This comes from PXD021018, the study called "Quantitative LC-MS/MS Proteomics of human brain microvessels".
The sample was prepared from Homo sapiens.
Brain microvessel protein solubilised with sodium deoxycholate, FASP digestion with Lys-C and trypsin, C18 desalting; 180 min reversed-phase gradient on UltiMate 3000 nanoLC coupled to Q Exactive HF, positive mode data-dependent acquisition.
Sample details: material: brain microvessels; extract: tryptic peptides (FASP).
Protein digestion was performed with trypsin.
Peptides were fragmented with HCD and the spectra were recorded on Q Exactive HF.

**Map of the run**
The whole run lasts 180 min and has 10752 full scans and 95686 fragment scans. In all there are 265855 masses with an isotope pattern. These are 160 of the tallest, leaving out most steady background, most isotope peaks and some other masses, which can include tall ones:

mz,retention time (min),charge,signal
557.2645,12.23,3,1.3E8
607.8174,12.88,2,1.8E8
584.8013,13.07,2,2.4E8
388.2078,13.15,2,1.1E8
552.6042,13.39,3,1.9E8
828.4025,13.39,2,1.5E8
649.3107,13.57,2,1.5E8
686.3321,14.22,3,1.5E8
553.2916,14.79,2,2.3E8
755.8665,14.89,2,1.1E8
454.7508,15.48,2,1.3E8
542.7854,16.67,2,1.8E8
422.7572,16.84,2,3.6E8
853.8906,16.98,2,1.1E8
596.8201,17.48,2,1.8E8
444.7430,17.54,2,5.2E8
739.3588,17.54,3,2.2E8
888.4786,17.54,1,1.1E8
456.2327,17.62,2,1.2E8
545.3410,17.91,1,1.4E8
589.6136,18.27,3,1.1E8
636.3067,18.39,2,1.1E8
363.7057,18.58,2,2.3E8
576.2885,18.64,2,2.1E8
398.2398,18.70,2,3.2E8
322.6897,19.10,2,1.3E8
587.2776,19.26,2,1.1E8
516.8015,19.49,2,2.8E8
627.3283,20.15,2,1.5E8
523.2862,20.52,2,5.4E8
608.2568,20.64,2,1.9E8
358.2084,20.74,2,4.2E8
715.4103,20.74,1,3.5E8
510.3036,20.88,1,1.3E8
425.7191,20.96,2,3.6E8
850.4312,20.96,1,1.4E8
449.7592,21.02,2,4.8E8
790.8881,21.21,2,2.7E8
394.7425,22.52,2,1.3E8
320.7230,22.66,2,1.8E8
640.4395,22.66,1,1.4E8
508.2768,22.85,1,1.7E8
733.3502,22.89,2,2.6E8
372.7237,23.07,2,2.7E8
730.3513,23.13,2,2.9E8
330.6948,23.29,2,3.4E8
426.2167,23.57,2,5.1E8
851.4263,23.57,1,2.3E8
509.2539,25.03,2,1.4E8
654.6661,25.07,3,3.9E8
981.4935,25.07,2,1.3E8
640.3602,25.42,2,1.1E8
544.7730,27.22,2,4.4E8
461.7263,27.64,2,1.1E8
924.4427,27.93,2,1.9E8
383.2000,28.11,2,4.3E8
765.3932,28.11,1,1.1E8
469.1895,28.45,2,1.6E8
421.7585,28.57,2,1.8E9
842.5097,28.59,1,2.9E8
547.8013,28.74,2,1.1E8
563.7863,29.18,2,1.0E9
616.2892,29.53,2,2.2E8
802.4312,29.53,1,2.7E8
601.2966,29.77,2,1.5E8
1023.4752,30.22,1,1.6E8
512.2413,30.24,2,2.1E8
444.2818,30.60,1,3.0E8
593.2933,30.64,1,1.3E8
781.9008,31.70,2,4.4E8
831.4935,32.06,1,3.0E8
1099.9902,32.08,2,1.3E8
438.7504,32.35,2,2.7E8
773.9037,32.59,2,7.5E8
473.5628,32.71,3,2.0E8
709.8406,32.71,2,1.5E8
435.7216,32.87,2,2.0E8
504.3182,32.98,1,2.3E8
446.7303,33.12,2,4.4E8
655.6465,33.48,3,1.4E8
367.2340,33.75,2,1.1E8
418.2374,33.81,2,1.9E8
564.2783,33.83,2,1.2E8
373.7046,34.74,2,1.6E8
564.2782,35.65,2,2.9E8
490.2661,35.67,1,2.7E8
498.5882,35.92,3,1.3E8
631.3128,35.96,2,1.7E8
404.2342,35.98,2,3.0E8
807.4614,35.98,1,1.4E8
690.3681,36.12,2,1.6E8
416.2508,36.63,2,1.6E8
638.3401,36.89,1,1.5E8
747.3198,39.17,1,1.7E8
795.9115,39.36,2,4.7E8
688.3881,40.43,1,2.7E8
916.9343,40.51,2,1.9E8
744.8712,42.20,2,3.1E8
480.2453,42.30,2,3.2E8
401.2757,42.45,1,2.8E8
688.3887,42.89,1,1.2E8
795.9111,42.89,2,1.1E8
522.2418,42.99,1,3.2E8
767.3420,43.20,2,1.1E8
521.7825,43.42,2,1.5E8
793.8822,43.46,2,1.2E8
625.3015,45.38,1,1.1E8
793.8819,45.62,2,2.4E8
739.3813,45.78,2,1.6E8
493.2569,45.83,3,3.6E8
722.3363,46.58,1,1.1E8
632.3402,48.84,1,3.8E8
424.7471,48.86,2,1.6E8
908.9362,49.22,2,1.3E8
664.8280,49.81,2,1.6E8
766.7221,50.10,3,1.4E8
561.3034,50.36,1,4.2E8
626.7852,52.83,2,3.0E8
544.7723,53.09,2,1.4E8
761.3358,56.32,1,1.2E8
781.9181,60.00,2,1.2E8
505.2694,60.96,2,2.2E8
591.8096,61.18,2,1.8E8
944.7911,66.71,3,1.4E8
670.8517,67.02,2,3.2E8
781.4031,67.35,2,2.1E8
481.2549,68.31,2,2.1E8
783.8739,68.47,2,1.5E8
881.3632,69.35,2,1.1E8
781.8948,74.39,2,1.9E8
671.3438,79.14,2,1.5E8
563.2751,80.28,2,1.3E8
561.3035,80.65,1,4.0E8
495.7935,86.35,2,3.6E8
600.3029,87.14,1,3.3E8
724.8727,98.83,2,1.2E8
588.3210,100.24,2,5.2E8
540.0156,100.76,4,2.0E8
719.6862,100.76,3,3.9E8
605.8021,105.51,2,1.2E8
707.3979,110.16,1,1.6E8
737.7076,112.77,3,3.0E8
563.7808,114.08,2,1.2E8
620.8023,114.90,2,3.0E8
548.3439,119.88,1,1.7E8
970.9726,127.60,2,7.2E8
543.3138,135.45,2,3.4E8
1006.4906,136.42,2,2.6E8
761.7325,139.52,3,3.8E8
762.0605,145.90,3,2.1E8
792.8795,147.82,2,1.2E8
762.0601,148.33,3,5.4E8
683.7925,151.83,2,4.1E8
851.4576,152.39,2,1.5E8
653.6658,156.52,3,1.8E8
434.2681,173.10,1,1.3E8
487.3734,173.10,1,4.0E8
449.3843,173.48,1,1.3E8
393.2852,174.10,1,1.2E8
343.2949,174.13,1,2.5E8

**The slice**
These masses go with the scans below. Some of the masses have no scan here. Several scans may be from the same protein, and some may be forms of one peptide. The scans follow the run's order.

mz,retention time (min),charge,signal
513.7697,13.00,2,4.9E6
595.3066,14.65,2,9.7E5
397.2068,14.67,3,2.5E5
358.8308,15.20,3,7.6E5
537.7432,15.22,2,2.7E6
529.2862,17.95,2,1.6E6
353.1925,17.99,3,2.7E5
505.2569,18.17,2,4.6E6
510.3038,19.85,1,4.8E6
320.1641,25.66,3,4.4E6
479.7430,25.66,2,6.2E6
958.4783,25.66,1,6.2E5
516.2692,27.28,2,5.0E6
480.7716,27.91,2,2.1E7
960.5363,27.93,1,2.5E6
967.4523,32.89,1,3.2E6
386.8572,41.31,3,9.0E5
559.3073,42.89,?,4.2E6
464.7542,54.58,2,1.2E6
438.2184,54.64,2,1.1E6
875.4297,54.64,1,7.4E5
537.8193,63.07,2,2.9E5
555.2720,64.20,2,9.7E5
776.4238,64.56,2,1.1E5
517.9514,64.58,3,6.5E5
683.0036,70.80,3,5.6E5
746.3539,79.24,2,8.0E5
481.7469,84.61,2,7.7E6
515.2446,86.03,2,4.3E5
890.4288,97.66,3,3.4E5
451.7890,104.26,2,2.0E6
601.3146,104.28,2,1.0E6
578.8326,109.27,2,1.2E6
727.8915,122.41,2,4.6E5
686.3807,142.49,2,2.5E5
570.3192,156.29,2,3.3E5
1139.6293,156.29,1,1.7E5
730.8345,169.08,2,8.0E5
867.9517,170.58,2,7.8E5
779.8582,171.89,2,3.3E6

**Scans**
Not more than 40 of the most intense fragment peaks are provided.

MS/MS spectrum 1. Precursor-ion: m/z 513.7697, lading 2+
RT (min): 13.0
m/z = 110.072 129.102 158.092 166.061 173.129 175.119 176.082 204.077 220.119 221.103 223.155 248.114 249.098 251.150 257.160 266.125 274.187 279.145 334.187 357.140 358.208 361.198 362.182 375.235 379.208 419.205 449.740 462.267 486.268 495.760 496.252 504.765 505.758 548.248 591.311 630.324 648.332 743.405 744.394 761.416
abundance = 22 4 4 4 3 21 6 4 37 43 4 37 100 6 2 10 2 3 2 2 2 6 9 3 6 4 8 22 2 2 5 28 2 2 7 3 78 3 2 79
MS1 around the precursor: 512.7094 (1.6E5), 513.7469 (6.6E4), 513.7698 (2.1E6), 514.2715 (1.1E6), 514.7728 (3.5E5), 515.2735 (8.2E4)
Peptide candidates: {"QHLAQHHR": "95%"}
From: Zinc finger protein 471 (ZNF471, Q9BX82)
Interpreted peaks:
mz,ion
110.072,immonium H
158.092,y1-NH3
175.119,y1
223.155,int. HL-CO
248.114,b2-H2O
249.098,b2-NH3
251.150,int. HL
266.125,b2
361.198,b3-H2O
362.182,b3-NH3
379.208,b3
449.740,y7^2
504.765,parent-H2O^2
648.332,y5
744.394,y6-NH3
761.416,y6

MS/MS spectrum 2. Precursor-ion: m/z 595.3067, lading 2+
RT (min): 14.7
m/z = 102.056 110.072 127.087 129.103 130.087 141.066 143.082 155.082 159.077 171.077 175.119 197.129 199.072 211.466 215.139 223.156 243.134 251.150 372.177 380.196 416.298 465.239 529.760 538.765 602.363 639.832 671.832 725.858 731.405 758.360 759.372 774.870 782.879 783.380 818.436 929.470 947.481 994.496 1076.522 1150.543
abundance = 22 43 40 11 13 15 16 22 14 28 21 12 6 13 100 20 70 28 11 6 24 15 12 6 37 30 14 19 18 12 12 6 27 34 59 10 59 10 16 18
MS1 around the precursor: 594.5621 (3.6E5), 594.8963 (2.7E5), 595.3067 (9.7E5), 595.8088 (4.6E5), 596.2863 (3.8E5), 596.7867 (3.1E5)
Peptide candidates: {"LEESEGELRK": "99%"}
From: Cingulin-like protein 1 (CGNL1, Q0VF96)
Interpreted peaks:
mz,ion
102.056,immonium E
129.103,y1-H2O
130.087,y1-NH3
215.139,a2
243.134,b2
372.177,b3
416.298,y3
465.239,y8-H2O^2
529.760,y9-H2O^2
538.765,y9^2
602.363,y5
731.405,y6
818.436,y7
929.470,y8-H2O
947.481,y8
1076.522,y9

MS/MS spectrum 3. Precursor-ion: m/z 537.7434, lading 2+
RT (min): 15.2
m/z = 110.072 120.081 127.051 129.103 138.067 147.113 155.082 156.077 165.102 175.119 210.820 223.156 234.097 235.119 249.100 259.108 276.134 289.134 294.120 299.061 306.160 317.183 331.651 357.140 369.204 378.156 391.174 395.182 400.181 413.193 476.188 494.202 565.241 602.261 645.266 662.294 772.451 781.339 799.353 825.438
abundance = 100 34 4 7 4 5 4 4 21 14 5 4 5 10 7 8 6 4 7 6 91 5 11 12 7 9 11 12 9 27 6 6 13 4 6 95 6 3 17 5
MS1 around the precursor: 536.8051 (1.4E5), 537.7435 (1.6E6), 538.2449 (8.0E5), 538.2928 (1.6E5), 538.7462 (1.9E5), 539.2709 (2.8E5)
Peptide candidates: {"FQHPGSDMR": "99%"}
From: Caveolae-associated protein 2 (CAVIN2, O95810)
Interpreted peaks:
mz,ion
110.072,immonium H
120.081,immonium F
155.082,int. PG
175.119,y1
235.119,int. HP
259.108,b2-NH3
276.134,b2
289.134,y2-NH3
306.160,y2
331.651,y6^2
357.140,int. PGSD
391.174,y7-H2O^2
395.182,b3-H2O
400.181,y7^2
413.193,b3
565.241,y5
645.266,y6-NH3
662.294,y6
781.339,y7-H2O
799.353,y7

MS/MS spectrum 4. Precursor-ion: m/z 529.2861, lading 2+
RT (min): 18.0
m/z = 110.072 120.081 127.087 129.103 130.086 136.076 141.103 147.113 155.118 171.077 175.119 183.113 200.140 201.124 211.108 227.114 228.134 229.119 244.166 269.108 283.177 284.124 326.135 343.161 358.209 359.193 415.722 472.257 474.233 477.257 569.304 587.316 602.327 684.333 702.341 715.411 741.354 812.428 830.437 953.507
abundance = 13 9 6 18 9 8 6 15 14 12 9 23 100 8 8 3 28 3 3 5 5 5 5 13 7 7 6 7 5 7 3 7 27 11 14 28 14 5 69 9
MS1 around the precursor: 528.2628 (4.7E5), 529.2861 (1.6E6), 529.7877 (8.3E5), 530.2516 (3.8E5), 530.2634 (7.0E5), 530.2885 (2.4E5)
Peptide candidates: {"NLDISRPDK": "99%"}
From: Dolichyl-diphosphooligosaccharide--protein glycosyltransferase subunit STT3A (STT3A, P46977)
Interpreted peaks:
mz,ion
129.103,y1-H2O
130.086,y1-NH3
147.113,y1
183.113,int. IS-H2O
200.140,a2
201.124,int. IS
211.108,b2-NH3
228.134,b2
229.119,int. LD
326.135,b3-NH3
343.161,b3
358.209,y6^2
359.193,y3
415.722,y7^2
602.327,y5
715.411,y6
812.428,y7-H2O
830.437,y7

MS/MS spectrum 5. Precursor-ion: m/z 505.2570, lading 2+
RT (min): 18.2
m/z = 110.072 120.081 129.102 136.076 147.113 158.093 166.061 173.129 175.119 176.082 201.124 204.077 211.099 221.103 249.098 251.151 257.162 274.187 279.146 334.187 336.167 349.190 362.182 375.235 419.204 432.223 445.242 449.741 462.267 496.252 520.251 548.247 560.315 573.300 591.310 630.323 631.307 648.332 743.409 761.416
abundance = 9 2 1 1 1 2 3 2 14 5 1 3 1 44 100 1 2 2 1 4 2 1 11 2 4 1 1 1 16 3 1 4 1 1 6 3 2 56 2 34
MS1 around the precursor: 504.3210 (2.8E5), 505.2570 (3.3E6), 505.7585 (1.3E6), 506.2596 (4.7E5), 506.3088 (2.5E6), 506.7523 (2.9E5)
Compared with scan 1, this peptide measures about 17.03 Da lighter. Recurring here: that scan's y1, y5, y6 and y7^2. Moved by the same mass: that scan's b2 to 249.098, b3 to 362.182.
Peptide candidates: {"[-17.0265]-QHLAQHHR": "90%"}
From: Zinc finger protein 471 (ZNF471, Q9BX82)
Interpreted peaks:
mz,ion
110.072,immonium H
158.093,y1-NH3
175.119,y1
221.103,a2
249.098,b2
251.151,int. HL
334.187,a3
362.182,b3
449.741,y7^2
496.252,parent-H2O^2
631.307,y5-NH3
648.332,y5
761.416,y6

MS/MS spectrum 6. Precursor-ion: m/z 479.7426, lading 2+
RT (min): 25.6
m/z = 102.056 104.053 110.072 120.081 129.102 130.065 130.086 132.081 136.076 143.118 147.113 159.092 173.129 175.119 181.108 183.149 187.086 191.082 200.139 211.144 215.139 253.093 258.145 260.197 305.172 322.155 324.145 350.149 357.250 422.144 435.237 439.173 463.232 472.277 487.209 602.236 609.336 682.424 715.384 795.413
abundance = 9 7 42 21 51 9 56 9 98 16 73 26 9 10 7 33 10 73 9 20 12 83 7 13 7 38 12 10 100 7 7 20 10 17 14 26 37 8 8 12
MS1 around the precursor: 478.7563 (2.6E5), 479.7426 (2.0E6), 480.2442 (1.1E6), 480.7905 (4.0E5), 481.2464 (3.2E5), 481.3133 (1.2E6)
Peptide candidates: {"YWHDPIK": "99%"}
From: Palmitoyl-protein thioesterase 1 (PPT1, P50897)
Interpreted peaks:
mz,ion
110.072,immonium H
129.102,y1-H2O
130.086,y1-NH3
136.076,immonium Y
147.113,y1
159.092,immonium W
183.149,int. PI-CO
211.144,int. PI
253.093,int. HD
260.197,y2
305.172,y5^2
322.155,a2
324.145,int. WH
350.149,b2
357.250,y3
439.173,int. WHD
463.232,int. HDPI
472.277,y4
487.209,b3
602.236,b4
609.336,y5
795.413,y6

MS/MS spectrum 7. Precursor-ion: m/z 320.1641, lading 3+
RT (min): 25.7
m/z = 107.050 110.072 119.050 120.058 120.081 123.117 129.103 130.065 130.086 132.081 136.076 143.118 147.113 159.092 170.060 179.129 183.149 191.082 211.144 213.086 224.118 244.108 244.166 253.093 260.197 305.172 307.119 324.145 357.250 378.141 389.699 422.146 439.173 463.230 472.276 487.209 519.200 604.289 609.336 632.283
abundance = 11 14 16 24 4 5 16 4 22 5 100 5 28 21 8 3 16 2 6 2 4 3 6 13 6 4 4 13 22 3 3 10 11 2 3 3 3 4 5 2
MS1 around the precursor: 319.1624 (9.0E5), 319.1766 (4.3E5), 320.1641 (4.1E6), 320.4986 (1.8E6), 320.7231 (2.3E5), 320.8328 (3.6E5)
The same neutral mass as scan 6, at another charge and at about the same time. Shared peaks include scan 6's b3, y1, y2, y3, y4, y5 and y5^2.
Peptide candidates: {"YWHDPIK": "98%"}
From: Palmitoyl-protein thioesterase 1 (PPT1, P50897)
Interpreted peaks:
mz,ion
110.072,immonium H
129.103,y1-H2O
130.086,y1-NH3
136.076,immonium Y
147.113,y1
159.092,immonium W
179.129,y3^2
183.149,int. PI-CO
211.144,int. PI
213.086,int. DP
244.108,b3^2
253.093,int. HD
260.197,y2
305.172,y5^2
324.145,int. WH
357.250,y3
389.699,y6-NH3^2
439.173,int. WHD
463.230,int. HDPI
472.276,y4
487.209,b3
609.336,y5

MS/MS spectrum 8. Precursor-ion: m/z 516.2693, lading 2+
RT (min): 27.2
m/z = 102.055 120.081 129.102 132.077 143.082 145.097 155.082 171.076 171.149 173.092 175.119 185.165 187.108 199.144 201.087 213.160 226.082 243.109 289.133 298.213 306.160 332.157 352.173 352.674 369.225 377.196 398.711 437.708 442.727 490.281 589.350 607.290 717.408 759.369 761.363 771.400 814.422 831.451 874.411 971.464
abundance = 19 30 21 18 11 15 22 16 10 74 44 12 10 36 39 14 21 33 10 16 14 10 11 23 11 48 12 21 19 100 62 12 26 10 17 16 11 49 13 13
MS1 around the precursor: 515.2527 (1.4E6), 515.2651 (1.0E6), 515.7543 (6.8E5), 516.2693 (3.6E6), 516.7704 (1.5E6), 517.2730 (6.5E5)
Peptide candidates: {"AENQVLAMR": "99%"}
From: B-cell receptor-associated protein 31 (BCAP31, P51572)
Interpreted peaks:
mz,ion
102.055,immonium E
173.092,a2
175.119,y1
185.165,int. VL-CO
201.087,b2
213.160,int. VL
243.109,int. NQ
289.133,y2-NH3
306.160,y2
377.196,y3
490.281,y4
589.350,y5
717.408,y6
814.422,y7-NH3
831.451,y7

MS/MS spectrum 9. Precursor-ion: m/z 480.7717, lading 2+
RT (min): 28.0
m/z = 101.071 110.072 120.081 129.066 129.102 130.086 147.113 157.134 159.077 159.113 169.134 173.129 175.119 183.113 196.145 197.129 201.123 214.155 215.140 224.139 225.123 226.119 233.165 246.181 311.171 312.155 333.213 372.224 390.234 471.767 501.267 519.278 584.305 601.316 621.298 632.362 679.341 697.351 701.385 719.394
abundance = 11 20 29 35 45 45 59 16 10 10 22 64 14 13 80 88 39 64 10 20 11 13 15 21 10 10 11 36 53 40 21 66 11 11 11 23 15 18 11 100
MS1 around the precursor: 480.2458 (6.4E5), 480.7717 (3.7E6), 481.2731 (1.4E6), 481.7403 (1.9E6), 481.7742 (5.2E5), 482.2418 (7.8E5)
Peptide candidates: {"QISLEGSVK": "99%"}
From: Caveolae-associated protein 2 (CAVIN2, O95810)
Interpreted peaks:
mz,ion
101.071,a1
129.102,y1-H2O
130.086,y1-NH3
147.113,y1
173.129,int. IS-CO
183.113,int. IS-H2O
201.123,int. IS
214.155,a2
224.139,b2-H2O
225.123,b2-NH3
246.181,y2
311.171,b3-H2O
312.155,b3-NH3
333.213,y3
372.224,y4-H2O
390.234,y4
471.767,parent-H2O^2
501.267,y5-H2O
519.278,y5
632.362,y6
697.351,b7-H2O
701.385,y7-H2O
719.394,y7

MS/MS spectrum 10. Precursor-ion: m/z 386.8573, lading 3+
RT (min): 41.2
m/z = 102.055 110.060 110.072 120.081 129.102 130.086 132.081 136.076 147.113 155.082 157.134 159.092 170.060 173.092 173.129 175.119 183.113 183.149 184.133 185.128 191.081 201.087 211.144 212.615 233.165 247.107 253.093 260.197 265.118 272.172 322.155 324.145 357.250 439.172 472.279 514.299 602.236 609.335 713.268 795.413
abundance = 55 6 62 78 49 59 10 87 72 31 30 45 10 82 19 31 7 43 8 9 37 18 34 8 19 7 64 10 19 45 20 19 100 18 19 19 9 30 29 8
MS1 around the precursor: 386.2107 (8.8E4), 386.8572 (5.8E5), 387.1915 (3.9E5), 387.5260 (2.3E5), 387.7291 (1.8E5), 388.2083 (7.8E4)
Relative to scan 6, the neutral mass is about 200.08 Da heavier. The peaks in common include scan 6's y1, y2, y3, y4, y5 and y6.
Peptide candidates: {"AEYWHDPIK": "99%"}
From: Palmitoyl-protein thioesterase 1 (PPT1, P50897)
Interpreted peaks:
mz,ion
102.055,immonium E
110.072,immonium H
129.102,y1-H2O
130.086,y1-NH3
136.076,immonium Y
147.113,y1
159.092,immonium W
173.092,a2
183.149,int. PI-CO
201.087,b2
211.144,int. PI
253.093,int. HD
260.197,y2
324.145,int. WH
357.250,y3
439.172,int. WHD
472.279,y4
602.236,int. YWHD
609.335,y5
795.413,y6

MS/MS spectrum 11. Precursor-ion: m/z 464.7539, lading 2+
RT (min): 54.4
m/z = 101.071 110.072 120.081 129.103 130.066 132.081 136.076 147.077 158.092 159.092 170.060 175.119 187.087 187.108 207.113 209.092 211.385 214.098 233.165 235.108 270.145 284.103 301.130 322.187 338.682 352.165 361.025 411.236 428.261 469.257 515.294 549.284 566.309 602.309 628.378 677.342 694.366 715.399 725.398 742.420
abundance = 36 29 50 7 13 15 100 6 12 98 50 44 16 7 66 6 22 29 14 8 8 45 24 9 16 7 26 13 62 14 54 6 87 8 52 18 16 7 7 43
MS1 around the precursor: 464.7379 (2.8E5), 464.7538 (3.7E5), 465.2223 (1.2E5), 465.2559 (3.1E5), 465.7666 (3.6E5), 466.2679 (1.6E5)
Peptide candidates: {"WNLSPVGR": "99%"}
From: Cytochrome c oxidase subunit 7B, mitochondrial (COX7B, P24311) (or a close relative)
Interpreted peaks:
mz,ion
158.092,y1-NH3
159.092,immonium W
175.119,y1
284.103,b2-NH3
301.130,b2
411.236,y4-NH3
428.261,y4
515.294,y5
628.378,y6
725.398,y7-NH3
742.420,y7

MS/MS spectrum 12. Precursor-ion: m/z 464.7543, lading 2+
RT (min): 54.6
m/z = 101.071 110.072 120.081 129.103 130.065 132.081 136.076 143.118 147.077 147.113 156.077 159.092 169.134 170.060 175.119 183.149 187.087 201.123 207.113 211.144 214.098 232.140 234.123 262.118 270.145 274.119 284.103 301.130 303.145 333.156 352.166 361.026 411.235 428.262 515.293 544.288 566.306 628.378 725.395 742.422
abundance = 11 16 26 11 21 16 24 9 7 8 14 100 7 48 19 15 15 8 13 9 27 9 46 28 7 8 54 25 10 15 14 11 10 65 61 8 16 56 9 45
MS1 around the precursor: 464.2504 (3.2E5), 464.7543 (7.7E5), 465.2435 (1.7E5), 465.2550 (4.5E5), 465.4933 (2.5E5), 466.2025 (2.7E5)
Same precursor as scan 11 and at about the same time. Shared peaks include scan 11's b2, y1, y4, y5, y6 and y7.
Peptide candidates: {"WNLSPVGR": "99%"}
From: Cytochrome c oxidase subunit 7B, mitochondrial (COX7B, P24311) (or a close relative)
Interpreted peaks:
mz,ion
159.092,immonium W
175.119,y1
201.123,int. LS
232.140,y2
284.103,b2-NH3
301.130,b2
411.235,y4-NH3
428.262,y4
515.293,y5
628.378,y6
725.395,y7-NH3
742.422,y7

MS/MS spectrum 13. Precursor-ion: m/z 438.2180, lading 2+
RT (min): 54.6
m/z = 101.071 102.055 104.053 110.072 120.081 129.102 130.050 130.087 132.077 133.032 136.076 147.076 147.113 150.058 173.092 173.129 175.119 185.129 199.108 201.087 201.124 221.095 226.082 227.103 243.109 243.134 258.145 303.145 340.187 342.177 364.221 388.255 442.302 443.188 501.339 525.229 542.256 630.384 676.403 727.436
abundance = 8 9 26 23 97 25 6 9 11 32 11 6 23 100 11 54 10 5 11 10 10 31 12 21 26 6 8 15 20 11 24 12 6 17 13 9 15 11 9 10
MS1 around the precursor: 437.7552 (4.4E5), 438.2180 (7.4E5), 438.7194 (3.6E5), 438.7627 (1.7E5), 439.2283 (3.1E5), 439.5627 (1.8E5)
Against scan 8, the neutral mass is about 156.10 Da lighter. The peaks in common include scan 8's b2. Shifted by that mass: scan 8's y2 to 150.058 (y1 here), y3 to 221.095 (y2 here).
Peptide candidates: {"AENQVLAM": "99%"}
From: B-cell receptor-associated protein 31 (BCAP31, P51572)
Interpreted peaks:
mz,ion
101.071,immonium Q
102.055,immonium E
104.053,immonium M
150.058,y1
173.092,a2
201.087,b2
221.095,y2
342.177,int. NQV
443.188,b4
525.229,b5-NH3
542.256,b5

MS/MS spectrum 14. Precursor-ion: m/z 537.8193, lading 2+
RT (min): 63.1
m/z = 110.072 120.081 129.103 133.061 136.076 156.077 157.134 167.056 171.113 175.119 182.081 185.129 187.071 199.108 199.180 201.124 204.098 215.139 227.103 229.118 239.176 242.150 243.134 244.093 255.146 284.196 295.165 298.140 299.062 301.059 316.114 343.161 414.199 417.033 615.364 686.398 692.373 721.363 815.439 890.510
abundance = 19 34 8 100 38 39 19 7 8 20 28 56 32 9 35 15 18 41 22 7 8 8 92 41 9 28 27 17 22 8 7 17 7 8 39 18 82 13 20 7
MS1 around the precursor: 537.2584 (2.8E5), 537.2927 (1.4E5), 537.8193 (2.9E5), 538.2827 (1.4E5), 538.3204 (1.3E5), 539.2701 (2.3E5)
Peptide candidates: {"IAVVPGYISR": "60%"}
From: Dolichyl-diphosphooligosaccharide--protein glycosyltransferase subunit STT3A (STT3A, P46977), if the peptide is right
Interpreted peaks:
mz,ion
136.076,immonium Y
157.134,a2
175.119,y1
185.129,b2
284.196,b3
692.373,y6
890.510,y8

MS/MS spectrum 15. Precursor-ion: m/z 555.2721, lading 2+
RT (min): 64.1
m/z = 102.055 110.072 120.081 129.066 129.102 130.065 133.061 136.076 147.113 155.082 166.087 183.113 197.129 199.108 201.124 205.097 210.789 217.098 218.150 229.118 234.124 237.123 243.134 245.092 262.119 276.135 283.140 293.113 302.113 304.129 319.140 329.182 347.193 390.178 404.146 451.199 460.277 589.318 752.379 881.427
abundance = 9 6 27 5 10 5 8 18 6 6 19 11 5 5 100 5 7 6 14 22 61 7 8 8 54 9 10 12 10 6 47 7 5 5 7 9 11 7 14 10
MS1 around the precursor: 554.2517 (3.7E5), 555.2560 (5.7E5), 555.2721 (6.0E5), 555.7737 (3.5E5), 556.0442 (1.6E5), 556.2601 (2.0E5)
Peptide candidates: {"DLEYELEAK": "99%"}
From: Cingulin-like protein 1 (CGNL1, Q0VF96)
Interpreted peaks:
mz,ion
102.055,immonium E
129.102,y1-H2O
136.076,immonium Y
147.113,y1
201.124,a2
218.150,y2
229.118,b2
329.182,y3-H2O
347.193,y3
460.277,y4
589.318,y5
752.379,y6
881.427,y7

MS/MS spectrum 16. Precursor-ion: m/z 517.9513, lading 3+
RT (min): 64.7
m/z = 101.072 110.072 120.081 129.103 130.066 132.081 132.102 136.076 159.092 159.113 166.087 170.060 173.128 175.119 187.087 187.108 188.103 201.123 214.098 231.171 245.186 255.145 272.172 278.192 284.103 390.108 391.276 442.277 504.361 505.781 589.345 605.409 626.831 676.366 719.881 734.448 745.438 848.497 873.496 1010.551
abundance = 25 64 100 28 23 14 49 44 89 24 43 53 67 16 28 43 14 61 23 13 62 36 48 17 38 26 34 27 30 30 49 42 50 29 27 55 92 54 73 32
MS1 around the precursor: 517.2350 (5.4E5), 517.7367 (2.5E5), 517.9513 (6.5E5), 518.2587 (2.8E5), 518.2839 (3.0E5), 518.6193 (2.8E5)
Peptide candidates: {"ISVGGQHQGVFGLPR": "99%"}
From: Palmitoyl-protein thioesterase 1 (PPT1, P50897)
Interpreted peaks:
mz,ion
101.072,immonium Q
110.072,immonium H
120.081,immonium F
159.113,int. SV-CO
173.128,a2
175.119,y1
187.108,int. SV
201.123,b2
255.145,y2-NH3
272.172,y2
442.277,y4
505.781,y9^2
589.345,y5
626.831,y12^2
676.366,y13^2
719.881,y14^2
745.438,y7
873.496,y8
1010.551,y9

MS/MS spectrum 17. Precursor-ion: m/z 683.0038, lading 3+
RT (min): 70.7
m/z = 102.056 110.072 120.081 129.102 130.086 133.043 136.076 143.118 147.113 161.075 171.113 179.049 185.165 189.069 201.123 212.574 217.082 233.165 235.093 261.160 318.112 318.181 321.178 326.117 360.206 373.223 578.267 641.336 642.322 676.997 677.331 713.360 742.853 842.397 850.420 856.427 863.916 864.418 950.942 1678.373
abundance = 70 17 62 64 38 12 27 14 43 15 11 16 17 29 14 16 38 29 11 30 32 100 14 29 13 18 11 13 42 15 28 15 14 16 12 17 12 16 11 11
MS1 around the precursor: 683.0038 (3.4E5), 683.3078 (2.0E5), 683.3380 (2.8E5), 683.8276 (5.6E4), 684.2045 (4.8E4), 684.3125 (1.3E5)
Peptide candidates: {"RQVEEAEEEIDRLESSK": "90%"}
From: Cingulin-like protein 1 (CGNL1, Q0VF96)
Interpreted peaks:
mz,ion
102.056,immonium E
129.102,y1-H2O
130.086,y1-NH3
147.113,y1
321.178,y3
360.206,y6^2
642.322,b5
676.997,parent-H2O^3
677.331,parent-NH3^3
713.360,b6
742.853,b12^2
842.397,b7
863.916,b14^2
864.418,b14^2+i
950.942,b16^2

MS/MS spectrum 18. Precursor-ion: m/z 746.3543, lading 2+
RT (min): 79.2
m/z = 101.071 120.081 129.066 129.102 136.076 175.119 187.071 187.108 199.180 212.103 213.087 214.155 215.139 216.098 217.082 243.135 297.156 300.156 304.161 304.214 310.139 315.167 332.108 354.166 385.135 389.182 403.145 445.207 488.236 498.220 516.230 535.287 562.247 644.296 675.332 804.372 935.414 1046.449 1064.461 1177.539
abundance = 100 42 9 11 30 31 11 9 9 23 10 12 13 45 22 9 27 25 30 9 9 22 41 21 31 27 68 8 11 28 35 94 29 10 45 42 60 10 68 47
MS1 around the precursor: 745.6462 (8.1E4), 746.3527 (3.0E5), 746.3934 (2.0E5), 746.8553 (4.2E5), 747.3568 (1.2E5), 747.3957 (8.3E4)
Peptide candidates: {"VSQLEMELEEER": "99%"}
From: Cingulin-like protein 1 (CGNL1, Q0VF96)
Interpreted peaks:
mz,ion
101.071,immonium Q
175.119,y1
187.108,b2
297.156,b3-H2O
304.161,y2
315.167,b3
562.247,y4
644.296,y10-H2O^2
675.332,y5
804.372,y6
935.414,y7
1046.449,y8-H2O
1064.461,y8
1177.539,y9

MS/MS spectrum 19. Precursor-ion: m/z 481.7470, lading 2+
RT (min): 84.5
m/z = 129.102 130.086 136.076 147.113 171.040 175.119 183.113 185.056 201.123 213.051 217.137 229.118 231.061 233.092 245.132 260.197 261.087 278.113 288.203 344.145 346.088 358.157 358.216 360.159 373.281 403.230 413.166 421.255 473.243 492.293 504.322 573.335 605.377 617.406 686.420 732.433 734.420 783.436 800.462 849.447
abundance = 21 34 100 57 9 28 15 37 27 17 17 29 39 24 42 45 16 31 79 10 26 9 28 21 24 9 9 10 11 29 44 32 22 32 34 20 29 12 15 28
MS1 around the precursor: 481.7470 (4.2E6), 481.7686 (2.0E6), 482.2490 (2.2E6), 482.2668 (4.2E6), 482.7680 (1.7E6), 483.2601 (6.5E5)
Peptide candidates: {"DDLMDLIK": "98%"}
From: Serine/threonine-protein phosphatase CPPED1 (CPPED1, Q9BRF8)
Interpreted peaks:
mz,ion
129.102,y1-H2O
130.086,y1-NH3
147.113,y1
213.051,b2-H2O
231.061,b2
260.197,y2
344.145,b3
360.159,int. DLM
373.281,y3
473.243,int. LMDL
732.433,y6

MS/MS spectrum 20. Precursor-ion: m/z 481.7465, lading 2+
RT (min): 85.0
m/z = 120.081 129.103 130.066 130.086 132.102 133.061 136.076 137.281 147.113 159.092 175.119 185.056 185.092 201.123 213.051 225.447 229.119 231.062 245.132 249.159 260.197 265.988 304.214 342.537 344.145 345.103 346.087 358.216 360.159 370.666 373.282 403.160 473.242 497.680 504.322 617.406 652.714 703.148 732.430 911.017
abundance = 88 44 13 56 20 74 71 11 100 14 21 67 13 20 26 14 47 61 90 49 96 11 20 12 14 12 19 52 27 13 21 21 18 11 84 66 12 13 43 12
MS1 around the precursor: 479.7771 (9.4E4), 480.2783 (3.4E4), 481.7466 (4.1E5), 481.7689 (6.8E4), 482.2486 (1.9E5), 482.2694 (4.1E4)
Same precursor as scan 19. Recurring here: that scan's b2, b3, y1, y2, y3 and y6.
Peptide candidates: {"DDLMDLIK": "99%"}
From: Serine/threonine-protein phosphatase CPPED1 (CPPED1, Q9BRF8)
Interpreted peaks:
mz,ion
129.103,y1-H2O
130.086,y1-NH3
147.113,y1
213.051,b2-H2O
231.062,b2
260.197,y2
344.145,b3
360.159,int. DLM
373.282,y3
473.242,int. LMDL
732.430,y6

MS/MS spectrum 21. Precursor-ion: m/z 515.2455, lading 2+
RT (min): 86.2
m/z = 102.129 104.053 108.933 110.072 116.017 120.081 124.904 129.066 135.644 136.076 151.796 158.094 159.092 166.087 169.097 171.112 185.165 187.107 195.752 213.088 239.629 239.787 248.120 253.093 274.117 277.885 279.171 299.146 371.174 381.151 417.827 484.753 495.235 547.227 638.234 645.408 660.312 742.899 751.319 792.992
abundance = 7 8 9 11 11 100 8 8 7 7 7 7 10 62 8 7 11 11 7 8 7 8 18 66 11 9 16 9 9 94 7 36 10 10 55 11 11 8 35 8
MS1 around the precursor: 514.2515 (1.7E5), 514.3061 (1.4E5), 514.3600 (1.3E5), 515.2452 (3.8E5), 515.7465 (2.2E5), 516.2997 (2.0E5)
Peptide candidates: {"DHQPC[+57.0215]IIF": "98%"}
From: 26S proteasome regulatory subunit 10B (PSMC6, P62333)
Interpreted peaks:
mz,ion
110.072,immonium H
120.081,immonium F
166.087,y1
253.093,b2
279.171,y2
371.174,int. PC[+57.0215]I
381.151,b3
638.234,b5
751.319,b6

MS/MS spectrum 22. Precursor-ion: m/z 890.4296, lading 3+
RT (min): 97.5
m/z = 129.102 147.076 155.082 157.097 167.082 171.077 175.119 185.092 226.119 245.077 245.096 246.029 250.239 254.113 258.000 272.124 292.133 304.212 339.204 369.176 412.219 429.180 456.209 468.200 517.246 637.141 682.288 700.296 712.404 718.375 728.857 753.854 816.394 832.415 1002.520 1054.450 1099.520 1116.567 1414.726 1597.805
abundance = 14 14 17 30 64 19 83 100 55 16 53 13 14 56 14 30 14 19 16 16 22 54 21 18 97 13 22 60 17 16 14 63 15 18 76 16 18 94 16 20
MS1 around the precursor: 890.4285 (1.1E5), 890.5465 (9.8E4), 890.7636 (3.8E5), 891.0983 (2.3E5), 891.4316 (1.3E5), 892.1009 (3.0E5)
Peptide candidates: {"PSSPSP[+15.9949]MPSSTPSPSLNLGNTEEAIR": "45%", "PSSPSPM[+15.9949]PSSTPSPSLNLGNTEEAIR": "40%"}
From: Caveolae-associated protein 2 (CAVIN2, O95810)
Interpreted peaks for the first candidate:
mz,ion
157.097,a2
167.082,b2-H2O
175.119,y1
185.092,b2
245.096,int. P[+15.9949]M
254.113,b3-H2O
272.124,b3
369.176,b4
412.219,int. PSLN
429.180,int. PSP[+15.9949]M
456.209,b5
682.288,b7-H2O
700.296,b7
718.375,y6
832.415,y7
1002.520,y9
1054.450,b11-H2O
1116.567,y10
1597.805,y15

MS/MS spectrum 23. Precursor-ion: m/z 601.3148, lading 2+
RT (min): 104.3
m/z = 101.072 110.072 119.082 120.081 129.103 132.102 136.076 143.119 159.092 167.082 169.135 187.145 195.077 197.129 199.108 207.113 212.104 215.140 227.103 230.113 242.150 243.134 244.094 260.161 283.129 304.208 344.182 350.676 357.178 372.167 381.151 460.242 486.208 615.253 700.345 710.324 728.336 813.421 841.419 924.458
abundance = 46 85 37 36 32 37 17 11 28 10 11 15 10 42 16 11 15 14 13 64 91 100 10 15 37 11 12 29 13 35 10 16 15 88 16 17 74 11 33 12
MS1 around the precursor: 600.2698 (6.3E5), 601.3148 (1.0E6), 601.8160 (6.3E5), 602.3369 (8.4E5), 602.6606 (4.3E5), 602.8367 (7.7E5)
Peptide candidates: {"SFHNELLTQL": "99%"}
From: BAR/IMD domain-containing adapter protein 2 (BAIAP2, Q9UQB8)
Interpreted peaks:
mz,ion
101.072,immonium Q
110.072,immonium H
120.081,immonium F
132.102,y1
187.145,int. LT-CO
197.129,int. LT-H2O
207.113,a2
212.104,int. TQ-H2O
215.140,int. LT
230.113,int. TQ
242.150,y2-H2O
243.134,y2-NH3
244.094,int. NE
260.161,y2
344.182,y3-NH3
357.178,int. NEL
372.167,b3
381.151,int. HNE
486.208,b4
615.253,b5
700.345,a6
710.324,b6-H2O
728.336,b6
813.421,a7
841.419,b7
924.458,b8-H2O

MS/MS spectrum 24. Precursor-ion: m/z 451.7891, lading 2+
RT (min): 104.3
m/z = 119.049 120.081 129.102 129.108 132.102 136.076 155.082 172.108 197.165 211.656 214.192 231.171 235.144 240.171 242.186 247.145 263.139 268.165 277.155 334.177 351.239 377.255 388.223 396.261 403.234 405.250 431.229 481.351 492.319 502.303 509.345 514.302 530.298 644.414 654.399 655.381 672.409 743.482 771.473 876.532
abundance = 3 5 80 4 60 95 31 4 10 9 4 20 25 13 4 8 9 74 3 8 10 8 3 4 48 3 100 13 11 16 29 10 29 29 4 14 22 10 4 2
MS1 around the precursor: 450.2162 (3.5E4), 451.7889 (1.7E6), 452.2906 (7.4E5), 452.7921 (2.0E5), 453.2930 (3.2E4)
Peptide candidates: {"KIPGIYVL": "99%"}
From: Palmitoyl-protein thioesterase 1 (PPT1, P50897)
Interpreted peaks:
mz,ion
132.102,y1
136.076,immonium Y
214.192,a2
231.171,y2
242.186,b2
268.165,int. IPG
334.177,int. GIY
396.261,b4
431.229,int. PGIY
481.351,a5
492.319,b5-NH3
509.345,b5
530.298,int. PGIYV
644.414,a6
654.399,b6-H2O
655.381,b6-NH3
672.409,b6
743.482,a7
771.473,b7

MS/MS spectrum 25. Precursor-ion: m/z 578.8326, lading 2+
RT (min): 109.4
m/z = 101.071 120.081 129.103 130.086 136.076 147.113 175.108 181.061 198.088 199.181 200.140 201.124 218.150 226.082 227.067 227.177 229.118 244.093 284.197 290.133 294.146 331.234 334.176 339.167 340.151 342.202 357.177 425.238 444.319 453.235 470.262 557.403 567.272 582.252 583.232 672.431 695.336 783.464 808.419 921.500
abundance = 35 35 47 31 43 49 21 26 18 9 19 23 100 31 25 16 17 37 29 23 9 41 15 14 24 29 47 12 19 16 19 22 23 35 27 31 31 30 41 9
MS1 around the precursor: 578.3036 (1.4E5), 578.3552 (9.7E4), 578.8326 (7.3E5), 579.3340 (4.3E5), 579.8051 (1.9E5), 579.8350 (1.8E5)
Peptide candidates: {"QDLQDLLIAK": "99%"}
From: Cingulin-like protein 1 (CGNL1, Q0VF96)
Interpreted peaks:
mz,ion
101.071,a1
129.103,y1-H2O
130.086,y1-NH3
147.113,y1
199.181,int. LL-CO
200.140,y2-H2O
201.124,y2-NH3
218.150,y2
226.082,b2-H2O
227.067,b2-NH3
227.177,int. LL
229.118,int. DL
244.093,b2
331.234,y3
339.167,b3-H2O
340.151,b3-NH3
342.202,int. DLL
357.177,b3
444.319,y4
470.262,int. LQDL
557.403,y5
582.252,b5-H2O
583.232,b5-NH3
672.431,y6
695.336,b6-H2O
783.464,y7-NH3
808.419,b7-H2O
921.500,b8-H2O

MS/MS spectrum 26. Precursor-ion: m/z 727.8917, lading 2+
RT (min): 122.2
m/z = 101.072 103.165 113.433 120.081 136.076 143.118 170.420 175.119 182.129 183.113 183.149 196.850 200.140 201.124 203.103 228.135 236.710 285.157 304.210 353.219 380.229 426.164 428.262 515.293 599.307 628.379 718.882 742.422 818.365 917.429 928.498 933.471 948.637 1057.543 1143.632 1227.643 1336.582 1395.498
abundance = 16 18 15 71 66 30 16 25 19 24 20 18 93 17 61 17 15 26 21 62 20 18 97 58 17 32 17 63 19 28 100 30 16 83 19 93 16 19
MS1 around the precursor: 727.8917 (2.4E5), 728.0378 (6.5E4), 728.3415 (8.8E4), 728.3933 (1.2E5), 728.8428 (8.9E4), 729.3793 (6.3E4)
Compared with scan 12, this peptide measures about 526.27 Da heavier. The peaks in common include that scan's y1, y4, y5, y6 and y7.
Peptide candidates: {"QVGIEWNLSPVGR": "99%"}
From: Cytochrome c oxidase subunit 7B, mitochondrial (COX7B, P24311)
Interpreted peaks:
mz,ion
101.072,a1
175.119,y1
183.113,int. LS-H2O
200.140,a2
201.124,int. LS
228.135,b2
285.157,b3
380.229,b4-H2O
428.262,y4
515.293,y5
628.379,y6
718.882,parent-H2O^2
742.422,y7
928.498,y8
1057.543,y9
1227.643,y11

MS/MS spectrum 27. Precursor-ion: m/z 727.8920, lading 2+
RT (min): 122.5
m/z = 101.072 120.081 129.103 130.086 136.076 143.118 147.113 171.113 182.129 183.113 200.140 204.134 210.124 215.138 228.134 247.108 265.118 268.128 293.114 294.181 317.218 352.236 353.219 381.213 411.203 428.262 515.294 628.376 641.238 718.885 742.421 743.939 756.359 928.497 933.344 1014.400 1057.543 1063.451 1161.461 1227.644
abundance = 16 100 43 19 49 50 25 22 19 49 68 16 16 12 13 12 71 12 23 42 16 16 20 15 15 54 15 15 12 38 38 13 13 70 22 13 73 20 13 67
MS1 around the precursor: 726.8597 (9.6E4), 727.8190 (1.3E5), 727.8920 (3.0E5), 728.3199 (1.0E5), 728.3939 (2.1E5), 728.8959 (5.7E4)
The same precursor as scan 26 and at about the same time. Recurring here: scan 26's b2, y4, y5, y6, y7, y8, y9 and y11.
Peptide candidates: {"QVGIEWNLSPVGR": "99%"}
From: Cytochrome c oxidase subunit 7B, mitochondrial (COX7B, P24311)
Interpreted peaks:
mz,ion
101.072,a1
143.118,int. GI-CO
171.113,int. GI
200.140,a2
210.124,b2-H2O
228.134,b2
268.128,b3-NH3
381.213,b4-NH3
428.262,y4
515.294,y5
628.376,y6
718.885,parent-H2O^2
742.421,y7
928.497,y8
1057.543,y9
1227.644,y11

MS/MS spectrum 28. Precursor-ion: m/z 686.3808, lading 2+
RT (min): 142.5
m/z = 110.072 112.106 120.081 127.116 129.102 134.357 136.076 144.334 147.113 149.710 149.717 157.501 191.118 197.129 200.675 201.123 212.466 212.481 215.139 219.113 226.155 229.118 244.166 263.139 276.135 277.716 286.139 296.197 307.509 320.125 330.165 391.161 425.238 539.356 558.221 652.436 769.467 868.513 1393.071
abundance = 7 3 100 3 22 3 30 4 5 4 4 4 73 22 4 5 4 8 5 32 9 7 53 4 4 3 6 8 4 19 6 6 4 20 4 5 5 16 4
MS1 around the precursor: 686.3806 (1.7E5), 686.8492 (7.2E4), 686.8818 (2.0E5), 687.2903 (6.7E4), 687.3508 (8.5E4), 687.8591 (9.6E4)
Peptide candidates: {"AFGDLTDLPVVPK": "99%"}
From: Cdc42 effector protein 4 (CDC42EP4, Q9H3Q1)
Interpreted peaks:
mz,ion
120.081,immonium F
129.102,y1-H2O
147.113,y1
191.118,a2
197.129,int. PV
201.123,int. DL-CO
215.139,int. LT
219.113,b2
226.155,y2-H2O
229.118,int. DL
244.166,y2
276.135,b3
286.139,int. GDL
296.197,int. PVV
320.125,int. FGD
330.165,int. DLT
391.161,b4
425.238,int. DLPV
539.356,y5
652.436,y6
868.513,y8

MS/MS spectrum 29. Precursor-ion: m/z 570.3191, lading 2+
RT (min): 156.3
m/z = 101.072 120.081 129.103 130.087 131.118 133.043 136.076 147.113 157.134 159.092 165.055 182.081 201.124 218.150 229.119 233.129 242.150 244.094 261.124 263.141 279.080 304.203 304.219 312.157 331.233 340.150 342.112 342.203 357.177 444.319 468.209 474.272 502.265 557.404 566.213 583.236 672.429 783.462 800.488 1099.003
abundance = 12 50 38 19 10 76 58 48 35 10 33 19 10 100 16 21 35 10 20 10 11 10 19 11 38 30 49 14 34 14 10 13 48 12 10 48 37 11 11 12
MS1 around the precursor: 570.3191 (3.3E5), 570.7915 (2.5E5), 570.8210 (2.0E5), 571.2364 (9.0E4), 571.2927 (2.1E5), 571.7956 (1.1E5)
Compared with scan 25, the neutral mass is about 17.03 Da lighter. The peaks in common include scan 25's y1, y2, y3, y4, y5 and y6. Shifted by that mass: that scan's b3 to 340.150.
Peptide candidates: {"[-17.0265]-QDLQDLLIAK": "99%"}
From: Cingulin-like protein 1 (CGNL1, Q0VF96)
Interpreted peaks:
mz,ion
101.072,immonium Q
129.103,y1-H2O
130.087,y1-NH3
147.113,y1
201.124,y2-NH3
218.150,y2
312.157,a3
331.233,y3
340.150,b3
342.203,int. DLL
357.177,int. DLQ
444.319,y4
468.209,b4
557.404,y5
566.213,b5-NH3
583.236,b5
672.429,y6
783.462,y7-NH3
800.488,y7

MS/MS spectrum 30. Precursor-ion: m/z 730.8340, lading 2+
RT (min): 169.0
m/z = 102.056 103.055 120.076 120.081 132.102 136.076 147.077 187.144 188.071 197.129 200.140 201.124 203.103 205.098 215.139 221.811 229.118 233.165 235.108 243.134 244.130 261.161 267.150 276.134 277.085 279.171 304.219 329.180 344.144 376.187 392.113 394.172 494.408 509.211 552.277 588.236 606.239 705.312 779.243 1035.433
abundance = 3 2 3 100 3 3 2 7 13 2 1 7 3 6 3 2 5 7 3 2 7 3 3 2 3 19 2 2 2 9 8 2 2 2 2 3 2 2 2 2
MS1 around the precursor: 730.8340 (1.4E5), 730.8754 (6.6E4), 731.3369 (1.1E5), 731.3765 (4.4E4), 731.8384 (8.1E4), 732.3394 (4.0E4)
Peptide candidates: {"TLM[+15.9949]EDVENSFFL": "99%"}
From: Palmitoyl-protein thioesterase 1 (PPT1, P50897)
Interpreted peaks:
mz,ion
102.056,immonium E
120.081,immonium F
132.102,y1
187.144,a2
197.129,b2-H2O
201.124,int. VE-CO
215.139,b2
229.118,int. VE
235.108,int. SF
261.161,y2-H2O
277.085,int. M[+15.9949]E
279.171,y2
344.144,int. EDV
392.113,int. M[+15.9949]ED
588.236,b5-H2O
606.239,b5
705.312,b6
1035.433,b9

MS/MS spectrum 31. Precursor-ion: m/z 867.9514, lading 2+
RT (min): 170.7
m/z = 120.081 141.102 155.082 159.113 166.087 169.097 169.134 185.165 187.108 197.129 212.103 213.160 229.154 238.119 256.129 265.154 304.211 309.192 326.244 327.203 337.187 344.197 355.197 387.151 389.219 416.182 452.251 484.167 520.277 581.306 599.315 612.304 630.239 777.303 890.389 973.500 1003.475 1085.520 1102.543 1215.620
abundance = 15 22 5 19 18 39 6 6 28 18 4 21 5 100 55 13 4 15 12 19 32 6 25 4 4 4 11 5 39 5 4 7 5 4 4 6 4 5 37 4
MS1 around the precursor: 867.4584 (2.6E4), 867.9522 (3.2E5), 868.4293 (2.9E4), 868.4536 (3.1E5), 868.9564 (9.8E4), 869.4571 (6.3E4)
Peptide candidates: {"VLIFQEENEIPASVF": "99%"}
From: Caveolae-associated protein 2 (CAVIN2, O95810)
Interpreted peaks:
mz,ion
120.081,immonium F
166.087,y1
185.165,a2
213.160,b2
238.119,int. PAS-H2O
256.129,int. PAS
265.154,y2
326.244,b3
355.197,int. PASV
387.151,int. QEE
389.219,int. IFQ
520.277,y5
973.500,b8
1085.520,b9-NH3
1102.543,b9
1215.620,b10

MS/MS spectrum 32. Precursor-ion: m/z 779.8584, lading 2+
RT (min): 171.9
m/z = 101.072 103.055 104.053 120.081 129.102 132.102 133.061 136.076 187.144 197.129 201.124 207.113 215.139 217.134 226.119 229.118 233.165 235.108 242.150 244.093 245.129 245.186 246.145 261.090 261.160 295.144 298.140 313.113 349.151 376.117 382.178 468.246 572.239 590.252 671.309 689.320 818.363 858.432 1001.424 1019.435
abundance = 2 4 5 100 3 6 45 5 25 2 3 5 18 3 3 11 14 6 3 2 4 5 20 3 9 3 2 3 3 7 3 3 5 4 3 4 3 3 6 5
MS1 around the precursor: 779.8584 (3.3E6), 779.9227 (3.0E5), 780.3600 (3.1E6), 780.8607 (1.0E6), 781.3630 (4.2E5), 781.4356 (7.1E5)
Peptide candidates: {"TLMEDVENSFFLN": "99%"}
From: Palmitoyl-protein thioesterase 1 (PPT1, P50897)
Interpreted peaks:
mz,ion
104.053,immonium M
120.081,immonium F
133.061,y1
187.144,a2
197.129,b2-H2O
207.113,int. SF-CO
215.139,b2
229.118,y2-NH3
233.165,int. FL-CO
235.108,int. SF
244.093,int. EN
246.145,y2
261.090,int. ME
261.160,int. FL
295.144,int. FF
349.151,int. NSF
376.117,int. MED
382.178,int. SFF
572.239,b5-H2O
590.252,b5
671.309,b6-H2O
689.320,b6
818.363,b7
1001.424,b9-H2O
1019.435,b9

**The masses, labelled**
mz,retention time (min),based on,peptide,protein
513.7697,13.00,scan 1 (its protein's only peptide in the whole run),QHLAQHHR,ZNF471 (rests on one peptide)
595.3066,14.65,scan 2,LEESEGELRK,CGNL1
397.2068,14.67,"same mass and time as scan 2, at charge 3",LEESEGELRK,CGNL1
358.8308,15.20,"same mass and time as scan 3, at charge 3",FQHPGSDMR,CAVIN2
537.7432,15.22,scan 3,FQHPGSDMR,CAVIN2
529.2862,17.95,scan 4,NLDISRPDK,STT3A
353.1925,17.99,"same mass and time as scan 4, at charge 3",NLDISRPDK,STT3A
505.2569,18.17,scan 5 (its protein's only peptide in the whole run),[-17.0265]-QHLAQHHR,ZNF471 (rests on one peptide)
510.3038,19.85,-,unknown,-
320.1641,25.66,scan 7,YWHDPIK,PPT1
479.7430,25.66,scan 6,YWHDPIK,PPT1
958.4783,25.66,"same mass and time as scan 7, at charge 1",YWHDPIK,PPT1
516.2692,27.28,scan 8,AENQVLAMR,BCAP31
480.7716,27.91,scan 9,QISLEGSVK,CAVIN2
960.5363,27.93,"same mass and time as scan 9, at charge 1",QISLEGSVK,CAVIN2
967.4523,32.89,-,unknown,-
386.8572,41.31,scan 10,AEYWHDPIK,PPT1
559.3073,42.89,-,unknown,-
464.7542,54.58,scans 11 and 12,WNLSPVGR,COX7B (or a close relative)
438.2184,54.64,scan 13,AENQVLAM,BCAP31
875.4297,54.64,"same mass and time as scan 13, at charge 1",AENQVLAM,BCAP31
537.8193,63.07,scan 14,IAVVPGYISR (uncertain),"STT3A, if the peptide is right"
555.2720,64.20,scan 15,DLEYELEAK,CGNL1
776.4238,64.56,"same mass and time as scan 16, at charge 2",ISVGGQHQGVFGLPR,PPT1
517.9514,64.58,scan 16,ISVGGQHQGVFGLPR,PPT1
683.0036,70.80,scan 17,RQVEEAEEEIDRLESSK,CGNL1
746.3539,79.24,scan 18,VSQLEMELEEER,CGNL1
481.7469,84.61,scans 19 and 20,DDLMDLIK,CPPED1
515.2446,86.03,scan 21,DHQPC[+57.0215]IIF,PSMC6
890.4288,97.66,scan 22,PSSPSP[+15.9949]MPSSTPSPSLNLGNTEEAIR (site uncertain),CAVIN2
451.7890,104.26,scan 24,KIPGIYVL,PPT1
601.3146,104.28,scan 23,SFHNELLTQL,BAIAP2
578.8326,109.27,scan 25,QDLQDLLIAK,CGNL1
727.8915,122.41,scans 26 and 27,QVGIEWNLSPVGR,COX7B
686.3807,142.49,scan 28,AFGDLTDLPVVPK,CDC42EP4
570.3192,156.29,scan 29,[-17.0265]-QDLQDLLIAK,CGNL1
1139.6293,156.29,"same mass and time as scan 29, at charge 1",[-17.0265]-QDLQDLLIAK,CGNL1
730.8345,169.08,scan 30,TLM[+15.9949]EDVENSFFL,PPT1
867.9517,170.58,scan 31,VLIFQEENEIPASVF,CAVIN2
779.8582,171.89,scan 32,TLMEDVENSFFLN,PPT1

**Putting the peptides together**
- Scans 2, 15, 17, 18, 25 and 29: 5 peptides of Cingulin-like protein 1 (CGNL1, Q0VF96). These scans cover residues 672-681, 737-746, 1044-1052, 1070-1081 and 1213-1229 of its 1302 residues.
- Scans 3, 9, 22 and 31: 4 peptides of Caveolae-associated protein 2 (CAVIN2, O95810). These scans cover residues 11-19, 23-48, 83-91 and 157-171 of its 425 residues.
- Scans 6, 7, 10, 16, 24, 30 and 32: 6 peptides of Palmitoyl-protein thioesterase 1 (PPT1, P50897). These scans cover residues 61-68, 75-87, 137-151 and 183-191 of its 306 residues.
- Scans 8 and 13: 2 peptides of B-cell receptor-associated protein 31 (BCAP31, P51572). These scans cover residues 205-213 of its 246 residues.
- Scans 11, 12, 26 and 27: 2 peptides of Cytochrome c oxidase subunit 7B, mitochondrial (COX7B, P24311). These scans cover residues 59-71 of its 80 residues. 1 of the peptides could also come from a close relative.